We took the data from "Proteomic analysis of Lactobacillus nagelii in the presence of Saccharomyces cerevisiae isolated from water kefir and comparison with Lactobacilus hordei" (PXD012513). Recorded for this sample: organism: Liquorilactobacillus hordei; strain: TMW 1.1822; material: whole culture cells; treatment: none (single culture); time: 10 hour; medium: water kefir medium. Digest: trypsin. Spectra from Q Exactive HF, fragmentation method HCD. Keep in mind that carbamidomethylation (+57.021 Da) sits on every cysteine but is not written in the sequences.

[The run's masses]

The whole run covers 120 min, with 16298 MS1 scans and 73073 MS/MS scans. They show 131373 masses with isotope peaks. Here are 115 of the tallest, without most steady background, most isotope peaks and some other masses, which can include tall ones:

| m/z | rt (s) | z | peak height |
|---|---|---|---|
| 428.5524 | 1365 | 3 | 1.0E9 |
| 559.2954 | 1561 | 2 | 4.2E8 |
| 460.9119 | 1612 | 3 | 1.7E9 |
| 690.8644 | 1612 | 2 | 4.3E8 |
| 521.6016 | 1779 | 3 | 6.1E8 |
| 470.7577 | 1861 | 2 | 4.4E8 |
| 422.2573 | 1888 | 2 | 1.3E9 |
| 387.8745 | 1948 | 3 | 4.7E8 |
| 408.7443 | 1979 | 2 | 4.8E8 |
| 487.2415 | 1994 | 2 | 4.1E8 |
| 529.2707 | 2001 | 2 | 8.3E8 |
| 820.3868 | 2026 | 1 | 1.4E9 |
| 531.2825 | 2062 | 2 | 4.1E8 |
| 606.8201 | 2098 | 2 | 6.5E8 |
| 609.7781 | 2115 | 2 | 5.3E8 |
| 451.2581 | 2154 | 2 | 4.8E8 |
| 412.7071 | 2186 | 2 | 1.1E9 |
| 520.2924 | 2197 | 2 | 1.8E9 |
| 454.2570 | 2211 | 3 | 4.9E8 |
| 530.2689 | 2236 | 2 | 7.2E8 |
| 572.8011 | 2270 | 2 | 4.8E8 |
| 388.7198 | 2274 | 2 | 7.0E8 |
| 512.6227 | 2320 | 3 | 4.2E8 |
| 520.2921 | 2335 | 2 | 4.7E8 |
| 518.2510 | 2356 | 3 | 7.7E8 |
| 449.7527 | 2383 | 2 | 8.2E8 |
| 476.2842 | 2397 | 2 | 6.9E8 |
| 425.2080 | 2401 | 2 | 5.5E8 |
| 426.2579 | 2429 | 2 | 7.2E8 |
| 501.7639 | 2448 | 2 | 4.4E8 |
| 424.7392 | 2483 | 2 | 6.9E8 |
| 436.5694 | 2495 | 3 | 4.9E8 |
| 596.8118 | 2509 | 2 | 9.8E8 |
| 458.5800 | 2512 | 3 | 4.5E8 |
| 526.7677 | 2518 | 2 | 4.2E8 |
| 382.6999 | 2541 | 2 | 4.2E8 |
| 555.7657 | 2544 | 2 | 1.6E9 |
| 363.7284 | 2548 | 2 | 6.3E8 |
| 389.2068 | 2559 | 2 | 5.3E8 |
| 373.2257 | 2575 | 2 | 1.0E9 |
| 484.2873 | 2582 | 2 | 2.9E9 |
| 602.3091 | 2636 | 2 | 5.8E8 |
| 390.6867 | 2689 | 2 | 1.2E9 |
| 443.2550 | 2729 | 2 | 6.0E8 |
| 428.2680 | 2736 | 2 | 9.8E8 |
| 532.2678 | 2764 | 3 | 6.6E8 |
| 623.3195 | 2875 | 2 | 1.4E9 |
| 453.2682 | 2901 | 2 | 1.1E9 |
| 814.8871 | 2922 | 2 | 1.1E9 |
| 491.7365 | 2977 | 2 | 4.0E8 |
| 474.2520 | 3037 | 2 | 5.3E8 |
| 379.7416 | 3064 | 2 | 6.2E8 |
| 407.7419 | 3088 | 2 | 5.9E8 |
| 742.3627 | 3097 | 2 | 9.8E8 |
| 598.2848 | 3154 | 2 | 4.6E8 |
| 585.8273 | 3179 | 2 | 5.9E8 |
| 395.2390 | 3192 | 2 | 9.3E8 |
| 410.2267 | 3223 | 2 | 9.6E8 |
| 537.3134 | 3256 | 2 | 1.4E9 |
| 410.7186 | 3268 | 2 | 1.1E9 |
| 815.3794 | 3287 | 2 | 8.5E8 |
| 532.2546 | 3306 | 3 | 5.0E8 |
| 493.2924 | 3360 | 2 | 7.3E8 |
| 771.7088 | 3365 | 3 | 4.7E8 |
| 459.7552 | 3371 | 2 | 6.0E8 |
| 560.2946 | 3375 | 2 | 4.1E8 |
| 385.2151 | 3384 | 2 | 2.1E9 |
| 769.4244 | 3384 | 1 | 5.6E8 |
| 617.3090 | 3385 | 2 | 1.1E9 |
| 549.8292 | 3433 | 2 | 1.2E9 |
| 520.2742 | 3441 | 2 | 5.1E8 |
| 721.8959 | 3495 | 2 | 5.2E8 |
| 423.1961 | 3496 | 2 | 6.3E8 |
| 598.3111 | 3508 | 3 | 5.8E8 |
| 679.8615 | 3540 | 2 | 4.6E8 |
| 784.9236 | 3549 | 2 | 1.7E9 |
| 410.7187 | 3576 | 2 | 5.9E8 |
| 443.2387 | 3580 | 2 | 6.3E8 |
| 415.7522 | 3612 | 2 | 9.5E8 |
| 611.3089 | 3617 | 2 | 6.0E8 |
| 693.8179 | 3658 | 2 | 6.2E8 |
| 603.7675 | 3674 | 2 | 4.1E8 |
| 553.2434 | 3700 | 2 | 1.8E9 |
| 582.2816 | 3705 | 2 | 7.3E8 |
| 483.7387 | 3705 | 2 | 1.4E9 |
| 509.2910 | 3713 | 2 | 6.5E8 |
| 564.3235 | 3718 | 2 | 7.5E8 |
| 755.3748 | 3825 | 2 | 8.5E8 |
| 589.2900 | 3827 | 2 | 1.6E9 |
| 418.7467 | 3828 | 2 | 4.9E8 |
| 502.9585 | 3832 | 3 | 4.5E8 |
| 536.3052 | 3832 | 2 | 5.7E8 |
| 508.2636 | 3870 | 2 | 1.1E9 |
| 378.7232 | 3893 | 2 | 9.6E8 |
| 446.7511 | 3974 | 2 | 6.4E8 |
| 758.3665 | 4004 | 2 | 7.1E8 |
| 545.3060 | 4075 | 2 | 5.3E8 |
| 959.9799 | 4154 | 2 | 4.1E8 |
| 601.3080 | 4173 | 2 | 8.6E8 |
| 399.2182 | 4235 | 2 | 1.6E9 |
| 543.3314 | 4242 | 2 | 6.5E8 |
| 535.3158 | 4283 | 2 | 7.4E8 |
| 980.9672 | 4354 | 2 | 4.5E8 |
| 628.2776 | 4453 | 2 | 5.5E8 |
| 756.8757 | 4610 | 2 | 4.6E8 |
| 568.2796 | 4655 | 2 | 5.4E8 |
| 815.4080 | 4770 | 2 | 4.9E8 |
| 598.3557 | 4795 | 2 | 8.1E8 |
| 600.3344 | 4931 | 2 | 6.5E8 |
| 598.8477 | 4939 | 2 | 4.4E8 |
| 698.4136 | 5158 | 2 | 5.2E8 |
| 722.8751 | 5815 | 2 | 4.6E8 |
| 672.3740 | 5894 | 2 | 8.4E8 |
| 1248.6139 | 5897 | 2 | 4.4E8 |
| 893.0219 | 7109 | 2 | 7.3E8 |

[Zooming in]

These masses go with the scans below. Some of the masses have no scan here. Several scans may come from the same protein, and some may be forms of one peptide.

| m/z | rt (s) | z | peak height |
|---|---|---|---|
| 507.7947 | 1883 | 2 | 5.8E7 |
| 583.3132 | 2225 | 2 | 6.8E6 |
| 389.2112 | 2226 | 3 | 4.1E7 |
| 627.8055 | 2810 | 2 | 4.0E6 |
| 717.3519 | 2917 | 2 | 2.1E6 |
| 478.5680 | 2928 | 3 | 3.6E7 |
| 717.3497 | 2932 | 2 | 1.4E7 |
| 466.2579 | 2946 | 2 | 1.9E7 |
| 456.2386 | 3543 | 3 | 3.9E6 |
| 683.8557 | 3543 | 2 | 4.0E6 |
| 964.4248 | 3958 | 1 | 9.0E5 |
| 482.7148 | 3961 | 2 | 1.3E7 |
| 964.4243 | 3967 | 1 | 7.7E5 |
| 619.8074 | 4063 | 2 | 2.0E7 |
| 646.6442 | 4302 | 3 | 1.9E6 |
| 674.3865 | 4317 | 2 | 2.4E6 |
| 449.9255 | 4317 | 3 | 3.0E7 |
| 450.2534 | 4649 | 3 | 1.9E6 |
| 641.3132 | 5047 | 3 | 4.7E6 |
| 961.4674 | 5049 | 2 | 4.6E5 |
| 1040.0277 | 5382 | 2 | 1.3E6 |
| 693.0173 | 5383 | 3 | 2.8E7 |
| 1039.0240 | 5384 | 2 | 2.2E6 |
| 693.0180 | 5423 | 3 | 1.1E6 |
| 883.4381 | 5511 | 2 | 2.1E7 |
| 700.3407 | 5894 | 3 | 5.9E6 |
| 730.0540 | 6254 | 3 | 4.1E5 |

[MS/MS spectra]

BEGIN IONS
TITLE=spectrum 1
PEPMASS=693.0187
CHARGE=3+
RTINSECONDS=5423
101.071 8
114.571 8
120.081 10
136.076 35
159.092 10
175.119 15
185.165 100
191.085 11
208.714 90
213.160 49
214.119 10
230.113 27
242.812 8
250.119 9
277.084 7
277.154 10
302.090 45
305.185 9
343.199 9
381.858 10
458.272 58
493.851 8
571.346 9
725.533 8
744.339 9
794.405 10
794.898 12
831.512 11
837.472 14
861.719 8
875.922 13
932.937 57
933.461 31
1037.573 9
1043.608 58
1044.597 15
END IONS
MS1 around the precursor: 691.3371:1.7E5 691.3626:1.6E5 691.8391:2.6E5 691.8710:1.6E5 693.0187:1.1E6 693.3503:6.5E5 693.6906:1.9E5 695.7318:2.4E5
Fragment assignments:
120.081: Imm-F
136.076: Imm-Y
175.119: y1
185.165: a2
213.160: b2
214.119: VN internal
458.272: y4
571.346: y5
794.405: y13 2+
831.512: y7
875.922: y14 2+
932.937: y15 2+
1043.608: y9
ID: LVNYYDEHPDFIIPVSR
Confidence: high
Source protein: Methionine--tRNA ligase (metG, A0A3Q8C8S7, Liquorilactobacillus hordei)

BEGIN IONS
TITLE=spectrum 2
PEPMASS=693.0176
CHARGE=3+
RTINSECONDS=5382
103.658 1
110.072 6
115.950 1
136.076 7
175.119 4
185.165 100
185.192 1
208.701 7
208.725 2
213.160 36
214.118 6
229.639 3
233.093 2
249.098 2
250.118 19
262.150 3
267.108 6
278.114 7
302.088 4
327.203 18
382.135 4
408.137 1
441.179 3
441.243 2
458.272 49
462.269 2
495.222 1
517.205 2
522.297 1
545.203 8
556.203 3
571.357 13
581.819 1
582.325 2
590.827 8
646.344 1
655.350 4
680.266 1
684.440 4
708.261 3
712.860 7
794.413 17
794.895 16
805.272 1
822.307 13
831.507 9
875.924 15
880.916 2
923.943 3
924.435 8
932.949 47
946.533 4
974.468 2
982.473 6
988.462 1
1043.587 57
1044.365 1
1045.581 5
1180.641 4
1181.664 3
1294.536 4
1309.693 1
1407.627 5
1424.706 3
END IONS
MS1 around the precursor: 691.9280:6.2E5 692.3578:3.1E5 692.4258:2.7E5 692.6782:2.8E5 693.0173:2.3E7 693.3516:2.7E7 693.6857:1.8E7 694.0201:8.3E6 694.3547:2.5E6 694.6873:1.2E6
Same precursor as scan 1. Recurring here: that scan's b2, y1, y4, y5, y7, y9, y14 2+ and y15 2+.
Fragment assignments:
110.072: Imm-H
136.076: Imm-Y
175.119: y1
185.165: a2
213.160: b2
214.118: VN internal
229.639: y4 2+
249.098: EH-H2O internal
250.118: NY-CO internal
262.150: y2
267.108: EH internal
278.114: NY internal
327.203: b3
382.135: DEH internal
408.137: YDE internal
441.179: NYY internal
441.243: y4-NH3
458.272: y4
522.297: y9 2+
545.203: YDEH internal
556.203: NYYD internal
571.357: y5
581.819: y10-H2O 2+
582.325: y10-H2O 2+ iso1
590.827: y10 2+
646.344: y11-H2O 2+
655.350: y11 2+
684.440: y6
712.860: y12 2+
831.507: y7
875.924: y14 2+
923.943: y15-H2O 2+
924.435: y15-NH3 2+
932.949: y15 2+
946.533: y8
982.473: y16 2+
1043.587: y9
1180.641: y10
1309.693: y11
1424.706: y12
ID: LVNYYDEHPDFIIPVSR
Confidence: high
Source protein: Methionine--tRNA ligase (metG, A0A3Q8C8S7, Liquorilactobacillus hordei)

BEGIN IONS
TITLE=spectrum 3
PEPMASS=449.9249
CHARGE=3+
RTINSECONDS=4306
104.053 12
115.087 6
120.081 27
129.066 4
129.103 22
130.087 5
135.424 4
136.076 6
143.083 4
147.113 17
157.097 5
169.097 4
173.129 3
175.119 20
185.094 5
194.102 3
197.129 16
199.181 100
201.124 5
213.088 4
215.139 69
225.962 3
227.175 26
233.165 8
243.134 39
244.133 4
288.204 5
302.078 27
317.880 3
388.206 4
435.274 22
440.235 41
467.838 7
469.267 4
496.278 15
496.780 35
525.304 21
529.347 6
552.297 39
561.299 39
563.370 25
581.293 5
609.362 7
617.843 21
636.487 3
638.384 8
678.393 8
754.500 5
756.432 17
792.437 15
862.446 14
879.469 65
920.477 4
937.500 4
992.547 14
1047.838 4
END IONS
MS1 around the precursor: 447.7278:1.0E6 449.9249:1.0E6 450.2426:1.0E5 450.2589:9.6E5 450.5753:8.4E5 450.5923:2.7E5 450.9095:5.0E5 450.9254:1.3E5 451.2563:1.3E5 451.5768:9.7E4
Fragment assignments:
120.081: Imm-F
173.129: IS-CO internal
175.119: y1
199.181: a2
201.124: IS internal
215.139: LE-CO internal
227.175: b2
243.134: LE internal
288.204: y2
388.206: y6-NH3 2+
435.274: y3
440.235: y7 2+
496.780: y8 2+
552.297: y9-H2O 2+
561.299: y9 2+
563.370: y4
617.843: y10 2+
678.393: y5
792.437: y6
862.446: y7-NH3
879.469: y7
992.547: y8
ID: LLEISNDKFIR
Confidence: high
Source protein: Methionine--tRNA ligase (metG, A0A3Q8C8S7, Liquorilactobacillus hordei)

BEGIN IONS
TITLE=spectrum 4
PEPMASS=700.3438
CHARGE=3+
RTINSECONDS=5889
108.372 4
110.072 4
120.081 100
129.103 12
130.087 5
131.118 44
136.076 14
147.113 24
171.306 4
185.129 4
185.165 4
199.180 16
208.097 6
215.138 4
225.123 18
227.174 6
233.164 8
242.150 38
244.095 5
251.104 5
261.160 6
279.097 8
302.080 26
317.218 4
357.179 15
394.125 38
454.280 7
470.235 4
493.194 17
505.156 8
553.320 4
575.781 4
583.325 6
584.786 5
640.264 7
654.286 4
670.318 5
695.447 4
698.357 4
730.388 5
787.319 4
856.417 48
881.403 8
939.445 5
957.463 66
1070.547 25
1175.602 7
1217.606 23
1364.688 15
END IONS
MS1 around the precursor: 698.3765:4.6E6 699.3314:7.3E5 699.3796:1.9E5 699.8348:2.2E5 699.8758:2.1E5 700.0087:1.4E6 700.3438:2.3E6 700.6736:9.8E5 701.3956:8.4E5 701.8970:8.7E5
Fragment assignments:
110.072: Imm-H
120.081: Imm-F
129.103: y1-H2O
130.087: y1-NH3
136.076: Imm-Y
147.113: y1
215.138: LT internal
225.123: b2-NH3
233.164: FL-CO internal
242.150: b2
244.095: QD internal
251.104: DY-CO internal
261.160: FL internal
279.097: DY internal
317.218: y3
357.179: b3
394.125: DYD internal
454.280: y4
470.235: y9-H2O 2+
493.194: DYDV internal
583.325: y5
856.417: y8
881.403: b7
939.445: y9-H2O
957.463: y9
1070.547: y10
1217.606: y11
1364.688: y12
ID: LQDYDVFFLTGTDEHGLK via the M+1 peak
Confidence: high
Source protein: Methionine--tRNA ligase (metG, A0A3Q8C8S7, Liquorilactobacillus hordei)

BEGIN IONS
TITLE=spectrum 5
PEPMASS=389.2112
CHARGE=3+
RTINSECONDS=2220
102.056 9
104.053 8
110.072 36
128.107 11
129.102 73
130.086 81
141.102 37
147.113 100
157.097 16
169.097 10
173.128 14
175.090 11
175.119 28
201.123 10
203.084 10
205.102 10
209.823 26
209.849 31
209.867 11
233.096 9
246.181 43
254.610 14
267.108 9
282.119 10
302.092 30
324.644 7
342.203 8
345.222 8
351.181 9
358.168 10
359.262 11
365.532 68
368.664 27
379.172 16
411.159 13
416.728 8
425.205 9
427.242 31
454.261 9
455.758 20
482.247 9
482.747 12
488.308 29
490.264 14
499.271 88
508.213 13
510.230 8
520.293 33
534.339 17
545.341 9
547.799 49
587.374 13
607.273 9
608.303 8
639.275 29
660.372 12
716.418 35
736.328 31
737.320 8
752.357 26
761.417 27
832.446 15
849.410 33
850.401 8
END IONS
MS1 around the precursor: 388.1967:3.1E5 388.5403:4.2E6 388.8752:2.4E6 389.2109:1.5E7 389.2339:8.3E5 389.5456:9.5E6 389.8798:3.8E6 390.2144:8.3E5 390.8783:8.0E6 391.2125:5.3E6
Fragment assignments:
102.056: Imm-E
110.072: Imm-H
129.102: y1-H2O
130.086: y1-NH3
141.102: a2
147.113: y1
169.097: b2
246.181: y2
267.108: HE internal
282.119: SGH internal
342.203: VEL internal
359.262: y3
365.532: y10 3+
379.172: PSGH internal
411.159: SGHE internal
427.242: y7 2+
455.758: y8 2+
488.308: y4
490.264: y9-H2O 2+
499.271: y9 2+
508.213: PSGHE internal
547.799: y10 2+
587.374: y5
716.418: y6
ID: APSGHEVELVK
Confidence: high
Source protein: Methionine--tRNA ligase (metG, A0A3Q8C8S7, Liquorilactobacillus hordei)

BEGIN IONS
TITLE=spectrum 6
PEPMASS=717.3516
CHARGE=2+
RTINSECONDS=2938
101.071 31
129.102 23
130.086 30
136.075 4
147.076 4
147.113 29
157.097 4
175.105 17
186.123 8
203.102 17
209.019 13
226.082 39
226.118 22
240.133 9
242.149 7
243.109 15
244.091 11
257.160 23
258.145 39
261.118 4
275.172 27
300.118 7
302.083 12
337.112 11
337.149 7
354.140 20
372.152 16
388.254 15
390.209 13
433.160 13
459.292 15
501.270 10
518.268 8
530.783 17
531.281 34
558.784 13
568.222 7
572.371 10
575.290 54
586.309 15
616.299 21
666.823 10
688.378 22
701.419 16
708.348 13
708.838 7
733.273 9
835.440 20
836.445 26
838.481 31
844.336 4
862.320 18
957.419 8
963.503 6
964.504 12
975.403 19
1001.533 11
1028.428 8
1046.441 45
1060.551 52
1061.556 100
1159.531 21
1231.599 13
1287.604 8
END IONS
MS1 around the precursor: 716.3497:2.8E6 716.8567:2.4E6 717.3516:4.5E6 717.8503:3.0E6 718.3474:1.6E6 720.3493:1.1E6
Fragment assignments:
101.071: Imm-Q
129.102: y1-H2O
130.086: y1-NH3
136.075: Imm-Y
147.113: y1
175.105: a2
203.102: b2
242.149: IQ internal
257.160: y2-H2O
258.145: y2-NH3
275.172: y2
300.118: b3-H2O
388.254: y3
433.160: b4
459.292: y4
501.270: y8 2+
558.784: y9 2+
572.371: y5
616.299: y10 2+
666.823: y11 2+
701.419: y6
708.348: prec-H2O 2+
708.838: prec-NH3 2+
733.273: b6
838.481: y7
862.320: b7
975.403: b8
1001.533: y8
1028.428: b9-H2O
1046.441: b9
1159.531: b10
1231.599: y10
1287.604: b11
ID: TTDDYHELAIQK
Confidence: high
Source protein: Methionine--tRNA ligase (metG, A0A3Q8C8S7, Liquorilactobacillus hordei)
Apparently also in the isolation window: ENQPQFLGQSQR, charge 2, m/z 716.35; its peaks: b2 244.091, b3 372.152, y3 390.209, y4 518.268, y5 575.290, y7 835.440, y8 963.503, y9 1060.551

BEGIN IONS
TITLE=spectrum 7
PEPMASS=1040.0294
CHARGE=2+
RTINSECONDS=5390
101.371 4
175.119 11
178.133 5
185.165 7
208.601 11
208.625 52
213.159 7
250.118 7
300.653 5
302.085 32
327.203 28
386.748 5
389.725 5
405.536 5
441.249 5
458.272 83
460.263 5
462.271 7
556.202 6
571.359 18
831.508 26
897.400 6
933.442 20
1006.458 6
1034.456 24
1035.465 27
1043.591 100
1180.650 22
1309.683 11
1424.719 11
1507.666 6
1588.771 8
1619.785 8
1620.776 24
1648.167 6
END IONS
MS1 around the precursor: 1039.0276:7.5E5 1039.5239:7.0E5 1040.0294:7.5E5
Fragment assignments:
175.119: y1
185.165: a2
213.159: b2
327.203: b3
441.249: y4-NH3
458.272: y4
556.202: NYYD internal
571.359: y5
831.508: y7
897.400: b7
1006.458: a8
1034.456: b8
1035.465: b8 iso1
1043.591: y9
1180.650: y10
1309.683: y11
1424.719: y12
1619.785: b13
1620.776: b13 iso1
ID: LVNYYDEHPDFIIPVSR via the M+2 peak
Confidence: high
Source protein: Methionine--tRNA ligase (metG, A0A3Q8C8S7, Liquorilactobacillus hordei)

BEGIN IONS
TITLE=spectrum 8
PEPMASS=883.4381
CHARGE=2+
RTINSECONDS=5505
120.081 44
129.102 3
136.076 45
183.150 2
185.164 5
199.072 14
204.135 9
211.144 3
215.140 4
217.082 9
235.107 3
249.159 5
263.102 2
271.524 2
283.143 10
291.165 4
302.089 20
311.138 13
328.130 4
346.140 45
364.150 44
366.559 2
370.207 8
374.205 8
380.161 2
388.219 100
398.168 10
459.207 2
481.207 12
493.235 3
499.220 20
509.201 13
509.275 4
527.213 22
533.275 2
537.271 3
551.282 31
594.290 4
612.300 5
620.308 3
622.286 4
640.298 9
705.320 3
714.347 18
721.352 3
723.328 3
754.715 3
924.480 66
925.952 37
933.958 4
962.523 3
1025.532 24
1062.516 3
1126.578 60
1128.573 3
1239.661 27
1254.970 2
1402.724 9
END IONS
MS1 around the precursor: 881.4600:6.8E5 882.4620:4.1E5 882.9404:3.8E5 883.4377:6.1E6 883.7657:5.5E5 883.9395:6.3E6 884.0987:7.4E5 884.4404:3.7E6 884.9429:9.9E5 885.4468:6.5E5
Fragment assignments:
120.081: Imm-F
129.102: y1-H2O
136.076: Imm-Y
183.150: PI-CO internal
199.072: b2-H2O
204.135: y2
211.144: PI internal
215.140: IT internal
217.082: b2
235.107: SF internal
283.143: FY-CO internal
291.165: y3
311.138: FY internal
346.140: b3-H2O
364.150: b3
370.207: y4-H2O
374.205: PIY internal
380.161: SFY-H2O internal
388.219: y4
398.168: SFY internal
499.220: a4
509.201: b4-H2O
527.213: b4
533.275: y5-H2O
537.271: PIYY internal
551.282: y5
612.300: a5
622.286: b5-H2O
640.298: b5
714.347: y6
721.352: PIYYPS internal
723.328: b6-H2O
924.480: y8
1025.532: y9
1126.578: y10
1239.661: y11
1402.724: y12
ID: ESFYITTPIYYPSGK
Confidence: high
Source protein: Methionine--tRNA ligase (metG, A0A3Q8C8S7, Liquorilactobacillus hordei)

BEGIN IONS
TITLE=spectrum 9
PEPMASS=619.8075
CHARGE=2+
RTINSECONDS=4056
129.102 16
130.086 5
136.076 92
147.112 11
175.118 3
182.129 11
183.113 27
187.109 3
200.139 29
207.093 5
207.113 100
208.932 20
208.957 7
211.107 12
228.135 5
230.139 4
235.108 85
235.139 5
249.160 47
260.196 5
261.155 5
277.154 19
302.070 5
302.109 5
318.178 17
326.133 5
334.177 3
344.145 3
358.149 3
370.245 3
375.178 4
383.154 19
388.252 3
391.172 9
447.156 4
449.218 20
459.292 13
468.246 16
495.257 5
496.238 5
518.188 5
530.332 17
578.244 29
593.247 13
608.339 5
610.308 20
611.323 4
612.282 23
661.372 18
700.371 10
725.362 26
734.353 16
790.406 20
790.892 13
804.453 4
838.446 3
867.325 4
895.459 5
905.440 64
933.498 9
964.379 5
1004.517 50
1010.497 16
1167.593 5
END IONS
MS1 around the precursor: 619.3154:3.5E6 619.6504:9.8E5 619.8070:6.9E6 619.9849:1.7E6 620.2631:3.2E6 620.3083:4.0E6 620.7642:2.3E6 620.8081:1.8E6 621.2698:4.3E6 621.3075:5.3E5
Fragment assignments:
129.102: y1-H2O
130.086: y1-NH3
136.076: Imm-Y
147.112: y1
207.113: a2
235.108: b2
260.196: y2
326.133: VDE-H2O internal
334.177: b3
344.145: VDE internal
370.245: y3-H2O
388.252: y3
447.156: DEMA internal
459.292: y4
530.332: y5
578.244: b5
661.372: y6
790.406: y7
905.440: y8
1004.517: y9
ID: AYVDEMAAQIK
Confidence: high
Source protein: Methionine--tRNA ligase (metG, A0A3Q8C8S7, Liquorilactobacillus hordei)
Apparently also in the isolation window: QVDGIIYMGNK, charge 2, m/z 619.32; its peaks: b2 228.135, y2 261.155, y3 318.178, y4 449.218, y5 612.282, y6 725.362, y7 838.446, y9 1010.497

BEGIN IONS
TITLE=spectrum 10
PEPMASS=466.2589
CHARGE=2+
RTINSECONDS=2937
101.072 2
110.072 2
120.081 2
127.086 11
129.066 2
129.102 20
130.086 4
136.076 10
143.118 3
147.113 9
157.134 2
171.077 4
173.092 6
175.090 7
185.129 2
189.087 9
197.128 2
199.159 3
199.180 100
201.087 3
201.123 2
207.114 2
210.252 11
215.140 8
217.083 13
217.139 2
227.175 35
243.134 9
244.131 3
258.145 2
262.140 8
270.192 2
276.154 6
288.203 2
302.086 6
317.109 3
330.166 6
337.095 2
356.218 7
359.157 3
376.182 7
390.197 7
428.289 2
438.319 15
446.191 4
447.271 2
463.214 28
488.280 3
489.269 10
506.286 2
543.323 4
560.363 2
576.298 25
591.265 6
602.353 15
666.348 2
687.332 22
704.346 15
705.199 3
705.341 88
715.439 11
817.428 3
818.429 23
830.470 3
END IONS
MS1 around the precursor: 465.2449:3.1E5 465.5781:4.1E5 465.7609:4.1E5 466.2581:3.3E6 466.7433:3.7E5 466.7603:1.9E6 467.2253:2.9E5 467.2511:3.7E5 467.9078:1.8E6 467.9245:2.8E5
Relative to scan 3, this peptide measures about 416.25 Da lighter. The peaks in common include that scan's b2. Shifted by that mass: scan 3's y5 to 262.140 (y2 here), y6 to 376.182 (y3 here), y7 to 463.214 (y4 here), y8 to 576.298 (y5 here).
Fragment assignments:
129.102: y1-H2O
130.086: y1-NH3
147.113: y1
199.180: a2
201.123: IS internal
215.140: LE-CO internal
227.175: b2
243.134: LE internal
244.131: y2-H2O
262.140: y2
317.109: SND internal
330.166: EIS internal
356.218: b3
359.157: y3-NH3
376.182: y3
446.191: y4-NH3
463.214: y4
576.298: y5
687.332: y6-H2O
705.341: y6
818.429: y7
ID: LLEISNDK
Confidence: high
Source protein: Methionine--tRNA ligase (metG, A0A3Q8C8S7, Liquorilactobacillus hordei)

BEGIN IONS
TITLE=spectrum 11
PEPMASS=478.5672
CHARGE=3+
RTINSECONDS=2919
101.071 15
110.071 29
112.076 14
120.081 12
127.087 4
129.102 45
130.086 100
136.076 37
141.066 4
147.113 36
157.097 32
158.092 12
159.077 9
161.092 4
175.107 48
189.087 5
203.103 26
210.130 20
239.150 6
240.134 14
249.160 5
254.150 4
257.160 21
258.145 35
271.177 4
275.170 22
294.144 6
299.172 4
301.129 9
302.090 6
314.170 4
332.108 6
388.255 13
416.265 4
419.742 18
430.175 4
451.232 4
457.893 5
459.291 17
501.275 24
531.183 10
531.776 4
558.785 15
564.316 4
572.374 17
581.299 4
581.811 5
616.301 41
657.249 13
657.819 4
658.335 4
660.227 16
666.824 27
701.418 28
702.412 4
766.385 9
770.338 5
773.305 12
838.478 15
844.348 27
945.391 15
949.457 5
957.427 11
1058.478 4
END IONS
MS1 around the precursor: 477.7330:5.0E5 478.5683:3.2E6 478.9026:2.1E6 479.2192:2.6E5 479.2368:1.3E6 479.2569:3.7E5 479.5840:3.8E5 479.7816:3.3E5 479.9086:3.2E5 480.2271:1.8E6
The same neutral mass as scan 6, at another charge and at about the same time. The peaks in common include scan 6's y4, y5, y6, y7, y8 2+, y9 2+, y10 2+ and y11 2+.
Fragment assignments:
101.071: Imm-Q
110.071: Imm-H
129.102: y1-H2O
130.086: y1-NH3
136.076: Imm-Y
147.113: y1
175.107: a2
203.103: b2
257.160: y2-H2O
258.145: y2-NH3
275.170: y2
301.129: YH internal
314.170: ELA internal
332.108: TDD internal
388.255: y3
419.742: y7 2+
430.175: YHE internal
451.232: HELA internal
459.291: y4
501.275: y8 2+
531.183: DDYH internal
558.785: y9 2+
572.374: y5
616.301: y10 2+
657.819: y11-H2O 2+
666.824: y11 2+
701.418: y6
838.478: y7
ID: TTDDYHELAIQK
Confidence: high
Source protein: Methionine--tRNA ligase (metG, A0A3Q8C8S7, Liquorilactobacillus hordei)

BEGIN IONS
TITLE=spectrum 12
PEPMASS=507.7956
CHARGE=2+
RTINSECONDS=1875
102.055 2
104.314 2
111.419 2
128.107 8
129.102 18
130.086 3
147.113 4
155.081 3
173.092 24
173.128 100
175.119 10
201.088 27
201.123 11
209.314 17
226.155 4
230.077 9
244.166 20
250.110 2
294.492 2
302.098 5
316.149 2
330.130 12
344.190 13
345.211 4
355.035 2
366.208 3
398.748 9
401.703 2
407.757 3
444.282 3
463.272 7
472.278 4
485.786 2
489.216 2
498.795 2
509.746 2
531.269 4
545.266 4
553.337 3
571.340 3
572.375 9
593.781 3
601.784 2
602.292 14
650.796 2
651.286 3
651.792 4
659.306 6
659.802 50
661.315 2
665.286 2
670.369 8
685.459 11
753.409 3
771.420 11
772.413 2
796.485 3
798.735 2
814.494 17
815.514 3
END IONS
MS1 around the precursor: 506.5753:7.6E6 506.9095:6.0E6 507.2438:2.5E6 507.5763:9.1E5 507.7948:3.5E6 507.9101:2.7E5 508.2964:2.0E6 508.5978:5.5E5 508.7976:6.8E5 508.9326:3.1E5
Fragment assignments:
102.055: Imm-E
129.102: y1-H2O
130.086: y1-NH3
147.113: y1
173.092: a2
201.088: b2
226.155: y2-H2O
244.166: y2
330.130: b3
345.211: y3
398.748: y7-H2O 2+
407.757: y7 2+
444.282: y4
463.272: y8-H2O 2+
472.278: y8 2+
498.795: prec-H2O 2+
572.375: y5
670.369: b6
685.459: y6
753.409: b7-H2O
771.420: b7
796.485: y7-H2O
814.494: y7
ID: AEELKVTPK
Confidence: high
Source protein: Methionine--tRNA ligase (metG, A0A3Q8C8S7, Liquorilactobacillus hordei)

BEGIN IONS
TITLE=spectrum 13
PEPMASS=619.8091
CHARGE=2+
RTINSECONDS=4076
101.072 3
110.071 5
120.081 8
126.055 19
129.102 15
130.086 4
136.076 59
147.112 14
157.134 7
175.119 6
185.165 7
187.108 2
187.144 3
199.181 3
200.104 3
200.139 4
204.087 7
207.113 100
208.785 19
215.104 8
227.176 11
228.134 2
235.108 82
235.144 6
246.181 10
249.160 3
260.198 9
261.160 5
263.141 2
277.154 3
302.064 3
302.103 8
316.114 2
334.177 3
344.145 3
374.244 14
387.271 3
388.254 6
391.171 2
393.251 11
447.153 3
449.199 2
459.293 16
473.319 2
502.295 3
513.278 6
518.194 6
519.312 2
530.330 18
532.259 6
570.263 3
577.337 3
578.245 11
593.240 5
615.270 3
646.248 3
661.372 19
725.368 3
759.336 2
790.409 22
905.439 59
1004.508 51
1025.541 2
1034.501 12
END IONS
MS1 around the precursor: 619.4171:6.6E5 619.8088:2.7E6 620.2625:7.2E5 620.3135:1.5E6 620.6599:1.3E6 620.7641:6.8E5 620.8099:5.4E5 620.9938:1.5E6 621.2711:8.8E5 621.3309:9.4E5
Same precursor as scan 9 and at about the same time. Shared peaks include that scan's y2, y3, y4, y5, y6, y7, y8 and y9.
Fragment assignments:
101.072: Imm-Q
129.102: y1-H2O
130.086: y1-NH3
136.076: Imm-Y
147.112: y1
187.108: VD-CO internal
200.104: AQ internal
207.113: a2
215.104: VD internal
235.108: b2
235.144: YV-CO internal
260.198: y2
263.141: YV internal
334.177: b3
344.145: VDE internal
388.254: y3
447.153: DEMA internal
449.199: b4
459.293: y4
530.330: y5
578.245: b5
661.372: y6
790.409: y7
905.439: y8
1004.508: y9
ID: AYVDEMAAQIK
Confidence: high
Source protein: Methionine--tRNA ligase (metG, A0A3Q8C8S7, Liquorilactobacillus hordei)

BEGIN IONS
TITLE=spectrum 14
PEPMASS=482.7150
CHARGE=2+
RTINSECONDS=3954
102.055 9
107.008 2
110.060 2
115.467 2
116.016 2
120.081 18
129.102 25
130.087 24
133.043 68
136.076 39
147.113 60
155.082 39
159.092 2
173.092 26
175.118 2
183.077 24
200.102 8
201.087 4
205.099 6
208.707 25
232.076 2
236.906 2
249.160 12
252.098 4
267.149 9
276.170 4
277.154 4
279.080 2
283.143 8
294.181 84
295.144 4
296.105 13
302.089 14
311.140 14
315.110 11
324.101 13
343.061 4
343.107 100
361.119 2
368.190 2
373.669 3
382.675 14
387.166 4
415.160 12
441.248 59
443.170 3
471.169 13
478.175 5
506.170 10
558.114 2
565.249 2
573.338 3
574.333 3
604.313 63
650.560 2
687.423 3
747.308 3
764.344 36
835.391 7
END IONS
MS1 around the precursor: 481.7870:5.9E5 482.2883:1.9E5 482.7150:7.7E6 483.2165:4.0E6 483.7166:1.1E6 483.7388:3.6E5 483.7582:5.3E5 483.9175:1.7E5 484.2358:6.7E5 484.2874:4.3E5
Fragment assignments:
102.055: a1
120.081: Imm-F
129.102: y1-H2O
130.087: y1-NH3
133.043: Imm-C(cam)
136.076: Imm-Y
147.113: y1
173.092: a2
183.077: b2-H2O
201.087: b2
232.076: AC internal
267.149: FF-CO internal
276.170: y2-H2O
277.154: y2-NH3
283.143: YF-CO internal
294.181: y2
295.144: FF internal
296.105: CY-CO internal
311.140: YF internal
324.101: CY internal
343.107: b3-H2O
361.119: b3
382.675: y5 2+
441.248: y3
471.169: CYF internal
506.170: b4-H2O
604.313: y4
764.344: y5
ID: EACYFFK
Confidence: high
Source protein: Methionine--tRNA ligase (metG, A0A3Q8C8S7, Liquorilactobacillus hordei)

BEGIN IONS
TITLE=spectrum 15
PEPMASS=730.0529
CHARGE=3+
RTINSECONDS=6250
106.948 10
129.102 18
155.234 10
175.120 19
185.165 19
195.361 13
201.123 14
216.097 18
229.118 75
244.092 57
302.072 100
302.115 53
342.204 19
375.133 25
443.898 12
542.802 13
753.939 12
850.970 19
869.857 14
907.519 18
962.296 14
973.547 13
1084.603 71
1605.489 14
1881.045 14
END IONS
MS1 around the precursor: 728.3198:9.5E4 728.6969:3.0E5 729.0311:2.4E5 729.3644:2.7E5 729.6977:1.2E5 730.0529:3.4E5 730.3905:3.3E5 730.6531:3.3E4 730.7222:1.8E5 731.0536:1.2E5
Fragment assignments:
175.120: y1
216.097: a2
244.092: b2
375.133: b3
542.802: y10 2+
850.970: y15 2+
907.519: y16 2+
1084.603: y10
ID: NEMLNNFIKPGLEDLAITR
Confidence: fairly high
Source protein: Methionine--tRNA ligase (metG, A0A3Q8C8S7, Liquorilactobacillus hordei)

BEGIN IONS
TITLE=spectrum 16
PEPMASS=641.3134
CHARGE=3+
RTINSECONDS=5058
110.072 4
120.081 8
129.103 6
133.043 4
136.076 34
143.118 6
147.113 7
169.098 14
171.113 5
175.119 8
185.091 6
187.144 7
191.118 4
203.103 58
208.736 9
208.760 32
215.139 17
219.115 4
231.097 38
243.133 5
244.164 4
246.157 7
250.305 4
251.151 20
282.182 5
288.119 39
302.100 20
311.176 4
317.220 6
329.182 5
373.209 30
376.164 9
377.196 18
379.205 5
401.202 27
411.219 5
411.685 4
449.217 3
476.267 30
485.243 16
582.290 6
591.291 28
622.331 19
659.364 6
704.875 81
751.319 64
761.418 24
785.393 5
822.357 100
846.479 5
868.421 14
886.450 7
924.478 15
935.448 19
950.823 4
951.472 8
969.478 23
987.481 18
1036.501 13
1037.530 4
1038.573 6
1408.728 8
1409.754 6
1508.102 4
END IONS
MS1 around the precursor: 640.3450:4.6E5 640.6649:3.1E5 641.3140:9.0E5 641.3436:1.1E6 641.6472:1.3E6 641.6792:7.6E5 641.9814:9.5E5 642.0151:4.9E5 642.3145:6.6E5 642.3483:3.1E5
Fragment assignments:
110.072: Imm-H
133.043: Imm-C(cam)
136.076: Imm-Y
143.118: IG-CO internal
171.113: IG internal
175.119: y1
185.091: TT-H2O internal
187.144: TI-CO internal
203.103: TT internal
215.139: TI internal
246.157: y2
251.151: b2
376.164: y6 2+
377.196: y3
411.685: y7 2+
476.267: y4
485.243: b9-H2O 2+
591.291: y5
622.331: b6
751.319: y6
785.393: b7
822.357: y7
868.421: b8-H2O
886.450: b8
935.448: y8
969.478: b9-H2O
987.481: b9
1036.501: y9
ID: LHIGNSYTTIACDVMAR
Confidence: high
Source protein: Methionine--tRNA ligase (metG, A0A3Q8C8S7, Liquorilactobacillus hordei)

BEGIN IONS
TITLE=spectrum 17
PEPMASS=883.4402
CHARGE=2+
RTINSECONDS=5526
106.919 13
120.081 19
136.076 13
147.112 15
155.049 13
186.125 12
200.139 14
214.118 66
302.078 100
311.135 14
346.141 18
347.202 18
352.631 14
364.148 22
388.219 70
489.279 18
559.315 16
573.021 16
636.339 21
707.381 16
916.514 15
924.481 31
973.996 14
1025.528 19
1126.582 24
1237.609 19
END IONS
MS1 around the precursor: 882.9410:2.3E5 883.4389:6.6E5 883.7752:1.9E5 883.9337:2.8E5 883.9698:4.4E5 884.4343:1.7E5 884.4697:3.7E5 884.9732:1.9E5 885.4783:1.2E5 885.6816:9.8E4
Same precursor as scan 8 and at about the same time. The peaks in common include scan 8's b3, y4, y8, y9 and y10.
Fragment assignments:
120.081: Imm-F
136.076: Imm-Y
147.112: y1
186.125: y2-H2O
346.141: b3-H2O
364.148: b3
388.219: y4
924.481: y8
1025.528: y9
1126.582: y10
ID: ESFYITTPIYYPSGK
Confidence: fairly high
Source protein: Methionine--tRNA ligase (metG, A0A3Q8C8S7, Liquorilactobacillus hordei)

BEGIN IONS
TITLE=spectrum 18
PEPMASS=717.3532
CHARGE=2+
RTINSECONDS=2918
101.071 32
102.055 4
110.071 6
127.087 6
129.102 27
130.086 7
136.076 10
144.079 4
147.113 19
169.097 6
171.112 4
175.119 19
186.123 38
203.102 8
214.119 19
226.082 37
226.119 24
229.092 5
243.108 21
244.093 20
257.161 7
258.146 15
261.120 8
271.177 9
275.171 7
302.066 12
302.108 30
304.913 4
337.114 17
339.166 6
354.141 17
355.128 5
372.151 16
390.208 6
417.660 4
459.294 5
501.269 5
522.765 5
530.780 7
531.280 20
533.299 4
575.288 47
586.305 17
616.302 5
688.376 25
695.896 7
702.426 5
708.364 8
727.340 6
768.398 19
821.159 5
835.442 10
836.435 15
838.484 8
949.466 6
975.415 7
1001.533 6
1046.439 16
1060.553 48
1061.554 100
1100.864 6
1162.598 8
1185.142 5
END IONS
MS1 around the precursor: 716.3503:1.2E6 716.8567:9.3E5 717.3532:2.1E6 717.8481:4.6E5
The same precursor as scan 6 and at about the same time. Shared peaks include that scan's b9, y1, y2, y4, y7, y8, y8 2+ and y10 2+.
Fragment assignments:
101.071: Imm-Q
102.055: Imm-E
110.071: Imm-H
129.102: y1-H2O
130.086: y1-NH3
136.076: Imm-Y
147.113: y1
203.102: b2
257.161: y2-H2O
258.146: y2-NH3
275.171: y2
459.294: y4
501.269: y8 2+
616.302: y10 2+
838.484: y7
975.415: b8
1001.533: y8
1046.439: b9
ID: TTDDYHELAIQK
Confidence: fairly high
Source protein: Methionine--tRNA ligase (metG, A0A3Q8C8S7, Liquorilactobacillus hordei)
Apparently also in the isolation window: ENQPQFLGQSQR, charge 2, m/z 716.35; its peaks: y1 175.119, b2 244.093, b3 372.151, y3 390.208, y5 575.288, y6 688.376, y7 835.442, y9 1060.553

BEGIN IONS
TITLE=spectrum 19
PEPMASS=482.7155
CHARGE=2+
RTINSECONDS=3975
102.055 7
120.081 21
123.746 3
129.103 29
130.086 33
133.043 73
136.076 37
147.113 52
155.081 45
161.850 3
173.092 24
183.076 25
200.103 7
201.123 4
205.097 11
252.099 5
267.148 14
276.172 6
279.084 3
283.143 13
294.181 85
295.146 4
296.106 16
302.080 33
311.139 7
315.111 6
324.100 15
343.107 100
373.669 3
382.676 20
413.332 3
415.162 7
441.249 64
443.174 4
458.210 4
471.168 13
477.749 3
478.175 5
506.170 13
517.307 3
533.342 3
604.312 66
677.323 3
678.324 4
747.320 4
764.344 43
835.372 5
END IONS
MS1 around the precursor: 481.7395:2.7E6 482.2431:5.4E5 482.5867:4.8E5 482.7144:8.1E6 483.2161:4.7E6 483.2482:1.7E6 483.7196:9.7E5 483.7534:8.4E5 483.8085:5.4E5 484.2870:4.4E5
The same precursor as scan 14 and at about the same time. Recurring here: scan 14's y1, y2, y3, y4, y5 and y5 2+.
Fragment assignments:
102.055: a1
120.081: Imm-F
129.103: y1-H2O
130.086: y1-NH3
133.043: Imm-C(cam)
136.076: Imm-Y
147.113: y1
173.092: a2
183.076: b2-H2O
267.148: FF-CO internal
276.172: y2-H2O
283.143: YF-CO internal
294.181: y2
295.146: FF internal
296.106: CY-CO internal
311.139: YF internal
324.100: CY internal
343.107: b3-H2O
382.676: y5 2+
441.249: y3
458.210: YFF internal
471.168: CYF internal
506.170: b4-H2O
604.312: y4
747.320: y5-NH3
764.344: y5
ID: EACYFFK
Confidence: high
Source protein: Methionine--tRNA ligase (metG, A0A3Q8C8S7, Liquorilactobacillus hordei)

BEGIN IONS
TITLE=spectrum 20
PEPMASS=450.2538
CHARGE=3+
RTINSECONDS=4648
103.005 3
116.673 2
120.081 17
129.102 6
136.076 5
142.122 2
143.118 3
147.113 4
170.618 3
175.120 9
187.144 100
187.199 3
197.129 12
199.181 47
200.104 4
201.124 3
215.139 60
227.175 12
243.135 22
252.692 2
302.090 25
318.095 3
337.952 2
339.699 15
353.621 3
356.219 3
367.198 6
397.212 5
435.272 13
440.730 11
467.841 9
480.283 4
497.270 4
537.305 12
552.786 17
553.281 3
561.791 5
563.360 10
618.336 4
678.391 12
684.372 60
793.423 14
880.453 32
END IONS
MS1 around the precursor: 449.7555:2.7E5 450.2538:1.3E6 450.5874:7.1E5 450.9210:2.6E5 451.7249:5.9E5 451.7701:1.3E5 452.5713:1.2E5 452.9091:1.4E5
Against scan 3, the neutral mass is about 0.99 Da heavier. The peaks in common include that scan's b2, y1, y3, y4 and y5. Moved by the same mass, divided by the ion's charge: scan 3's y6 to 793.423, y7 to 880.453, y7 2+ to 440.730, y8 2+ to 497.270, y9 2+ to 561.791.
Fragment assignments:
120.081: Imm-F
175.120: y1
199.181: a2
227.175: b2
318.095: SN[Deamidated]D internal
339.699: y5 2+
356.219: b3
397.212: y6 2+
435.272: y3
440.730: y7 2+
497.270: y8 2+
552.786: y9-H2O 2+
553.281: y9-NH3 2+
561.791: y9 2+
563.360: y4
618.336: y10 2+
678.391: y5
793.423: y6
880.453: y7
ID: LLEISN[Deamidated]DKFIR
Confidence: high
Source protein: Methionine--tRNA ligase (metG, A0A3Q8C8S7, Liquorilactobacillus hordei)

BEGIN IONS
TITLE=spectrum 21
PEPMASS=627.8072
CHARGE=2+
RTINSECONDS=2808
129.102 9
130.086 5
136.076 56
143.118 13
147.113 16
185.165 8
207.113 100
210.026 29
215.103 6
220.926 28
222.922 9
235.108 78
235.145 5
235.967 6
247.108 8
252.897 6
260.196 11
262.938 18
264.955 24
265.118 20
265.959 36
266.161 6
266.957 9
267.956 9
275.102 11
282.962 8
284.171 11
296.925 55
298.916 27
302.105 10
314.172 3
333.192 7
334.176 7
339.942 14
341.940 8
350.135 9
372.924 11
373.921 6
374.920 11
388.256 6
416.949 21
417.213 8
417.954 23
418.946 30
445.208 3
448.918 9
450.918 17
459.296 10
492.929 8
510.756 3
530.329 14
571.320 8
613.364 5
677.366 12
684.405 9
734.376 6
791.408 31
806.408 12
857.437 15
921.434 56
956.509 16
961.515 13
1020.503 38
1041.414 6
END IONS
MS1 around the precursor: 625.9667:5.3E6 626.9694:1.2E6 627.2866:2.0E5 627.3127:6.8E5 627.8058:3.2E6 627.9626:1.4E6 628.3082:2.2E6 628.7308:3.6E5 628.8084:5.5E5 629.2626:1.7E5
Against scan 13, this peptide measures about 16.00 Da heavier. The peaks in common include scan 13's b2, b3, y1, y2, y3, y4 and y5. Shifted by that mass: that scan's y6 to 677.366, y7 to 806.408, y8 to 921.434, y9 to 1020.503.
Fragment assignments:
129.102: y1-H2O
130.086: y1-NH3
136.076: Imm-Y
147.113: y1
207.113: a2
235.108: b2
260.196: y2
334.176: b3
388.256: y3
459.296: y4
510.756: y9 2+
530.329: y5
613.364: y6-CH4SO
677.366: y6
806.408: y7
857.437: y8-CH4SO
921.434: y8
956.509: y9-CH4SO
1020.503: y9
ID: AYVDEM[Oxidation]AAQIK
Confidence: high
Source protein: Methionine--tRNA ligase (metG, A0A3Q8C8S7, Liquorilactobacillus hordei)

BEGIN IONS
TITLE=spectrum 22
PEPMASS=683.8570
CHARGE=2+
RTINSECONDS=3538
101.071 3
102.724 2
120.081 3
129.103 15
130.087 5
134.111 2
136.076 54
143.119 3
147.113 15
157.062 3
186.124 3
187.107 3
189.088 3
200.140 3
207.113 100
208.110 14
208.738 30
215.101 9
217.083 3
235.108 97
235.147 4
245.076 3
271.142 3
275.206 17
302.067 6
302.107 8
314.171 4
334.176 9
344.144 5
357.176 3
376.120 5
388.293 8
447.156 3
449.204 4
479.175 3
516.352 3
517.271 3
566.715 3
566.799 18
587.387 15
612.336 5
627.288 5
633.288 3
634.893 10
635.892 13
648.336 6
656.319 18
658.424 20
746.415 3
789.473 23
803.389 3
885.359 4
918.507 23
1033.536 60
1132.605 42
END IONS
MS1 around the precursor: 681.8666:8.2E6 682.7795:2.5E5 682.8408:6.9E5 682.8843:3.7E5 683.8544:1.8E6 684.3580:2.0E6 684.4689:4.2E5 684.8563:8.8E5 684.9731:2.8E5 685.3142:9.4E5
Against scan 13, this peptide measures about 128.10 Da heavier. Recurring here: that scan's b2, b3, b4 and y1. Moved by the same mass: that scan's y2 to 388.293 (y3 here), y3 to 516.352 (y4 here), y4 to 587.387 (y5 here), y5 to 658.424 (y6 here), y6 to 789.473 (y7 here).
Fragment assignments:
101.071: Imm-Q
129.103: y1-H2O
130.087: y1-NH3
136.076: Imm-Y
147.113: y1
187.107: VD-CO internal
207.113: a2
215.101: VD internal
217.083: DE-CO internal
235.108: b2
245.076: DE internal
271.142: AAQ internal
275.206: y2
334.176: b3
344.144: VDE internal
376.120: DEM internal
388.293: y3
447.156: DEMA internal
449.204: b4
516.352: y4
517.271: y9 2+
566.799: y10 2+
587.387: y5
648.336: y11 2+
658.424: y6
789.473: y7
918.507: y8
1033.536: y9
1132.605: y10
ID: AYVDEMAAQIKK
Confidence: high
Source protein: Methionine--tRNA ligase (metG, A0A3Q8C8S7, Liquorilactobacillus hordei)

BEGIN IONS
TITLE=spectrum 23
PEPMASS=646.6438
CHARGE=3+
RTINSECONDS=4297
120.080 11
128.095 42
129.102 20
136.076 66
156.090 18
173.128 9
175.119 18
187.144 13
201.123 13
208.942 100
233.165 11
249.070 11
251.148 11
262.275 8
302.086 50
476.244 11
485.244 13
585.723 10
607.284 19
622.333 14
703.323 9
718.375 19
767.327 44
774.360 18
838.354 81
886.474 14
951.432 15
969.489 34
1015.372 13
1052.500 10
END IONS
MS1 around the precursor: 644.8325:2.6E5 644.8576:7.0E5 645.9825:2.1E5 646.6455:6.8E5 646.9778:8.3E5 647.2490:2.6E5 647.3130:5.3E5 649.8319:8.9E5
Compared with scan 16, this peptide measures about 15.99 Da heavier. Recurring here: scan 16's b2, b6 and y1. Moved by the same mass: that scan's y5 to 607.284, y6 to 767.327, y7 to 838.354, y8 to 951.432, y9 to 1052.500.
Fragment assignments:
136.076: Imm-Y
175.119: y1
251.148: b2
485.244: b9-H2O 2+
607.284: y5
622.333: b6
703.323: y6-CH4SO
767.327: y6
774.360: y7-CH4SO
838.354: y7
951.432: y8
969.489: b9-H2O
1052.500: y9
ID: LHIGNSYTTIACDVM[Oxidation]AR
Confidence: high
Source protein: Methionine--tRNA ligase (metG, A0A3Q8C8S7, Liquorilactobacillus hordei)

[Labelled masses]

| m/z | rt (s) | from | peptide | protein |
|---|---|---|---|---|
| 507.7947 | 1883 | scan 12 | AEELKVTPK | metG |
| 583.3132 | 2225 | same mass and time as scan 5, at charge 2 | APSGHEVELVK | metG |
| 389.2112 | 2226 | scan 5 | APSGHEVELVK | metG |
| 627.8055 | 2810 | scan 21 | AYVDEM[Oxidation]AAQIK | metG |
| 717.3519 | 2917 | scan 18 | TTDDYHELAIQK | metG |
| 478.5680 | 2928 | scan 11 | TTDDYHELAIQK | metG |
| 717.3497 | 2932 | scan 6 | TTDDYHELAIQK | metG |
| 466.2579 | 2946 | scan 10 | LLEISNDK | metG |
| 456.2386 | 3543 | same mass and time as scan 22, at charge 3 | AYVDEMAAQIKK | metG |
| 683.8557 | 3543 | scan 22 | AYVDEMAAQIKK | metG |
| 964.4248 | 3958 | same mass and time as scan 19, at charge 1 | EACYFFK | metG |
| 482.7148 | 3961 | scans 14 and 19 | EACYFFK | metG |
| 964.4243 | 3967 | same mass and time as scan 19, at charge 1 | EACYFFK | metG |
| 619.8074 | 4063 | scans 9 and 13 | AYVDEMAAQIK | metG |
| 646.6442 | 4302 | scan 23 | LHIGNSYTTIACDVM[Oxidation]AR | metG |
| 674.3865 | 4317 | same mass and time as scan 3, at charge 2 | LLEISNDKFIR | metG |
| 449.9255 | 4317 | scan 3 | LLEISNDKFIR | metG |
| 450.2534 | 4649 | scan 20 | LLEISN[Deamidated]DKFIR | metG |
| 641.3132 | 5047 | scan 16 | LHIGNSYTTIACDVMAR | metG |
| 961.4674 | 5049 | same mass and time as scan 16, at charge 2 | LHIGNSYTTIACDVMAR | metG |
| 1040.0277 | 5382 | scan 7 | LVNYYDEHPDFIIPVSR via the M+2 peak | metG |
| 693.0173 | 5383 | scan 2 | LVNYYDEHPDFIIPVSR | metG |
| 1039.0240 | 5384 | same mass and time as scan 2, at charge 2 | LVNYYDEHPDFIIPVSR | metG |
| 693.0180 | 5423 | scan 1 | LVNYYDEHPDFIIPVSR | metG |
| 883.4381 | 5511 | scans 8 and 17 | ESFYITTPIYYPSGK | metG |
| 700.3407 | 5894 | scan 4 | LQDYDVFFLTGTDEHGLK via the M+1 peak | metG |
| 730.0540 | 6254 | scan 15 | NEMLNNFIKPGLEDLAITR | metG |

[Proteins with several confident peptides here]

- Scans 1, 2, 3, 4, 5, 6, 7, 8, 9, 10, 11, 12, 13, 14, 15, 16, 17, 18, 19, 20, 21, 22 and 23: 13 peptides of Methionine--tRNA ligase (metG, A0A3Q8C8S7, Liquorilactobacillus hordei). These scans cover residues 5-36, 40-57, 62-82, 86-108, 157-174, 182-198 and 200-218 of its 682 residues.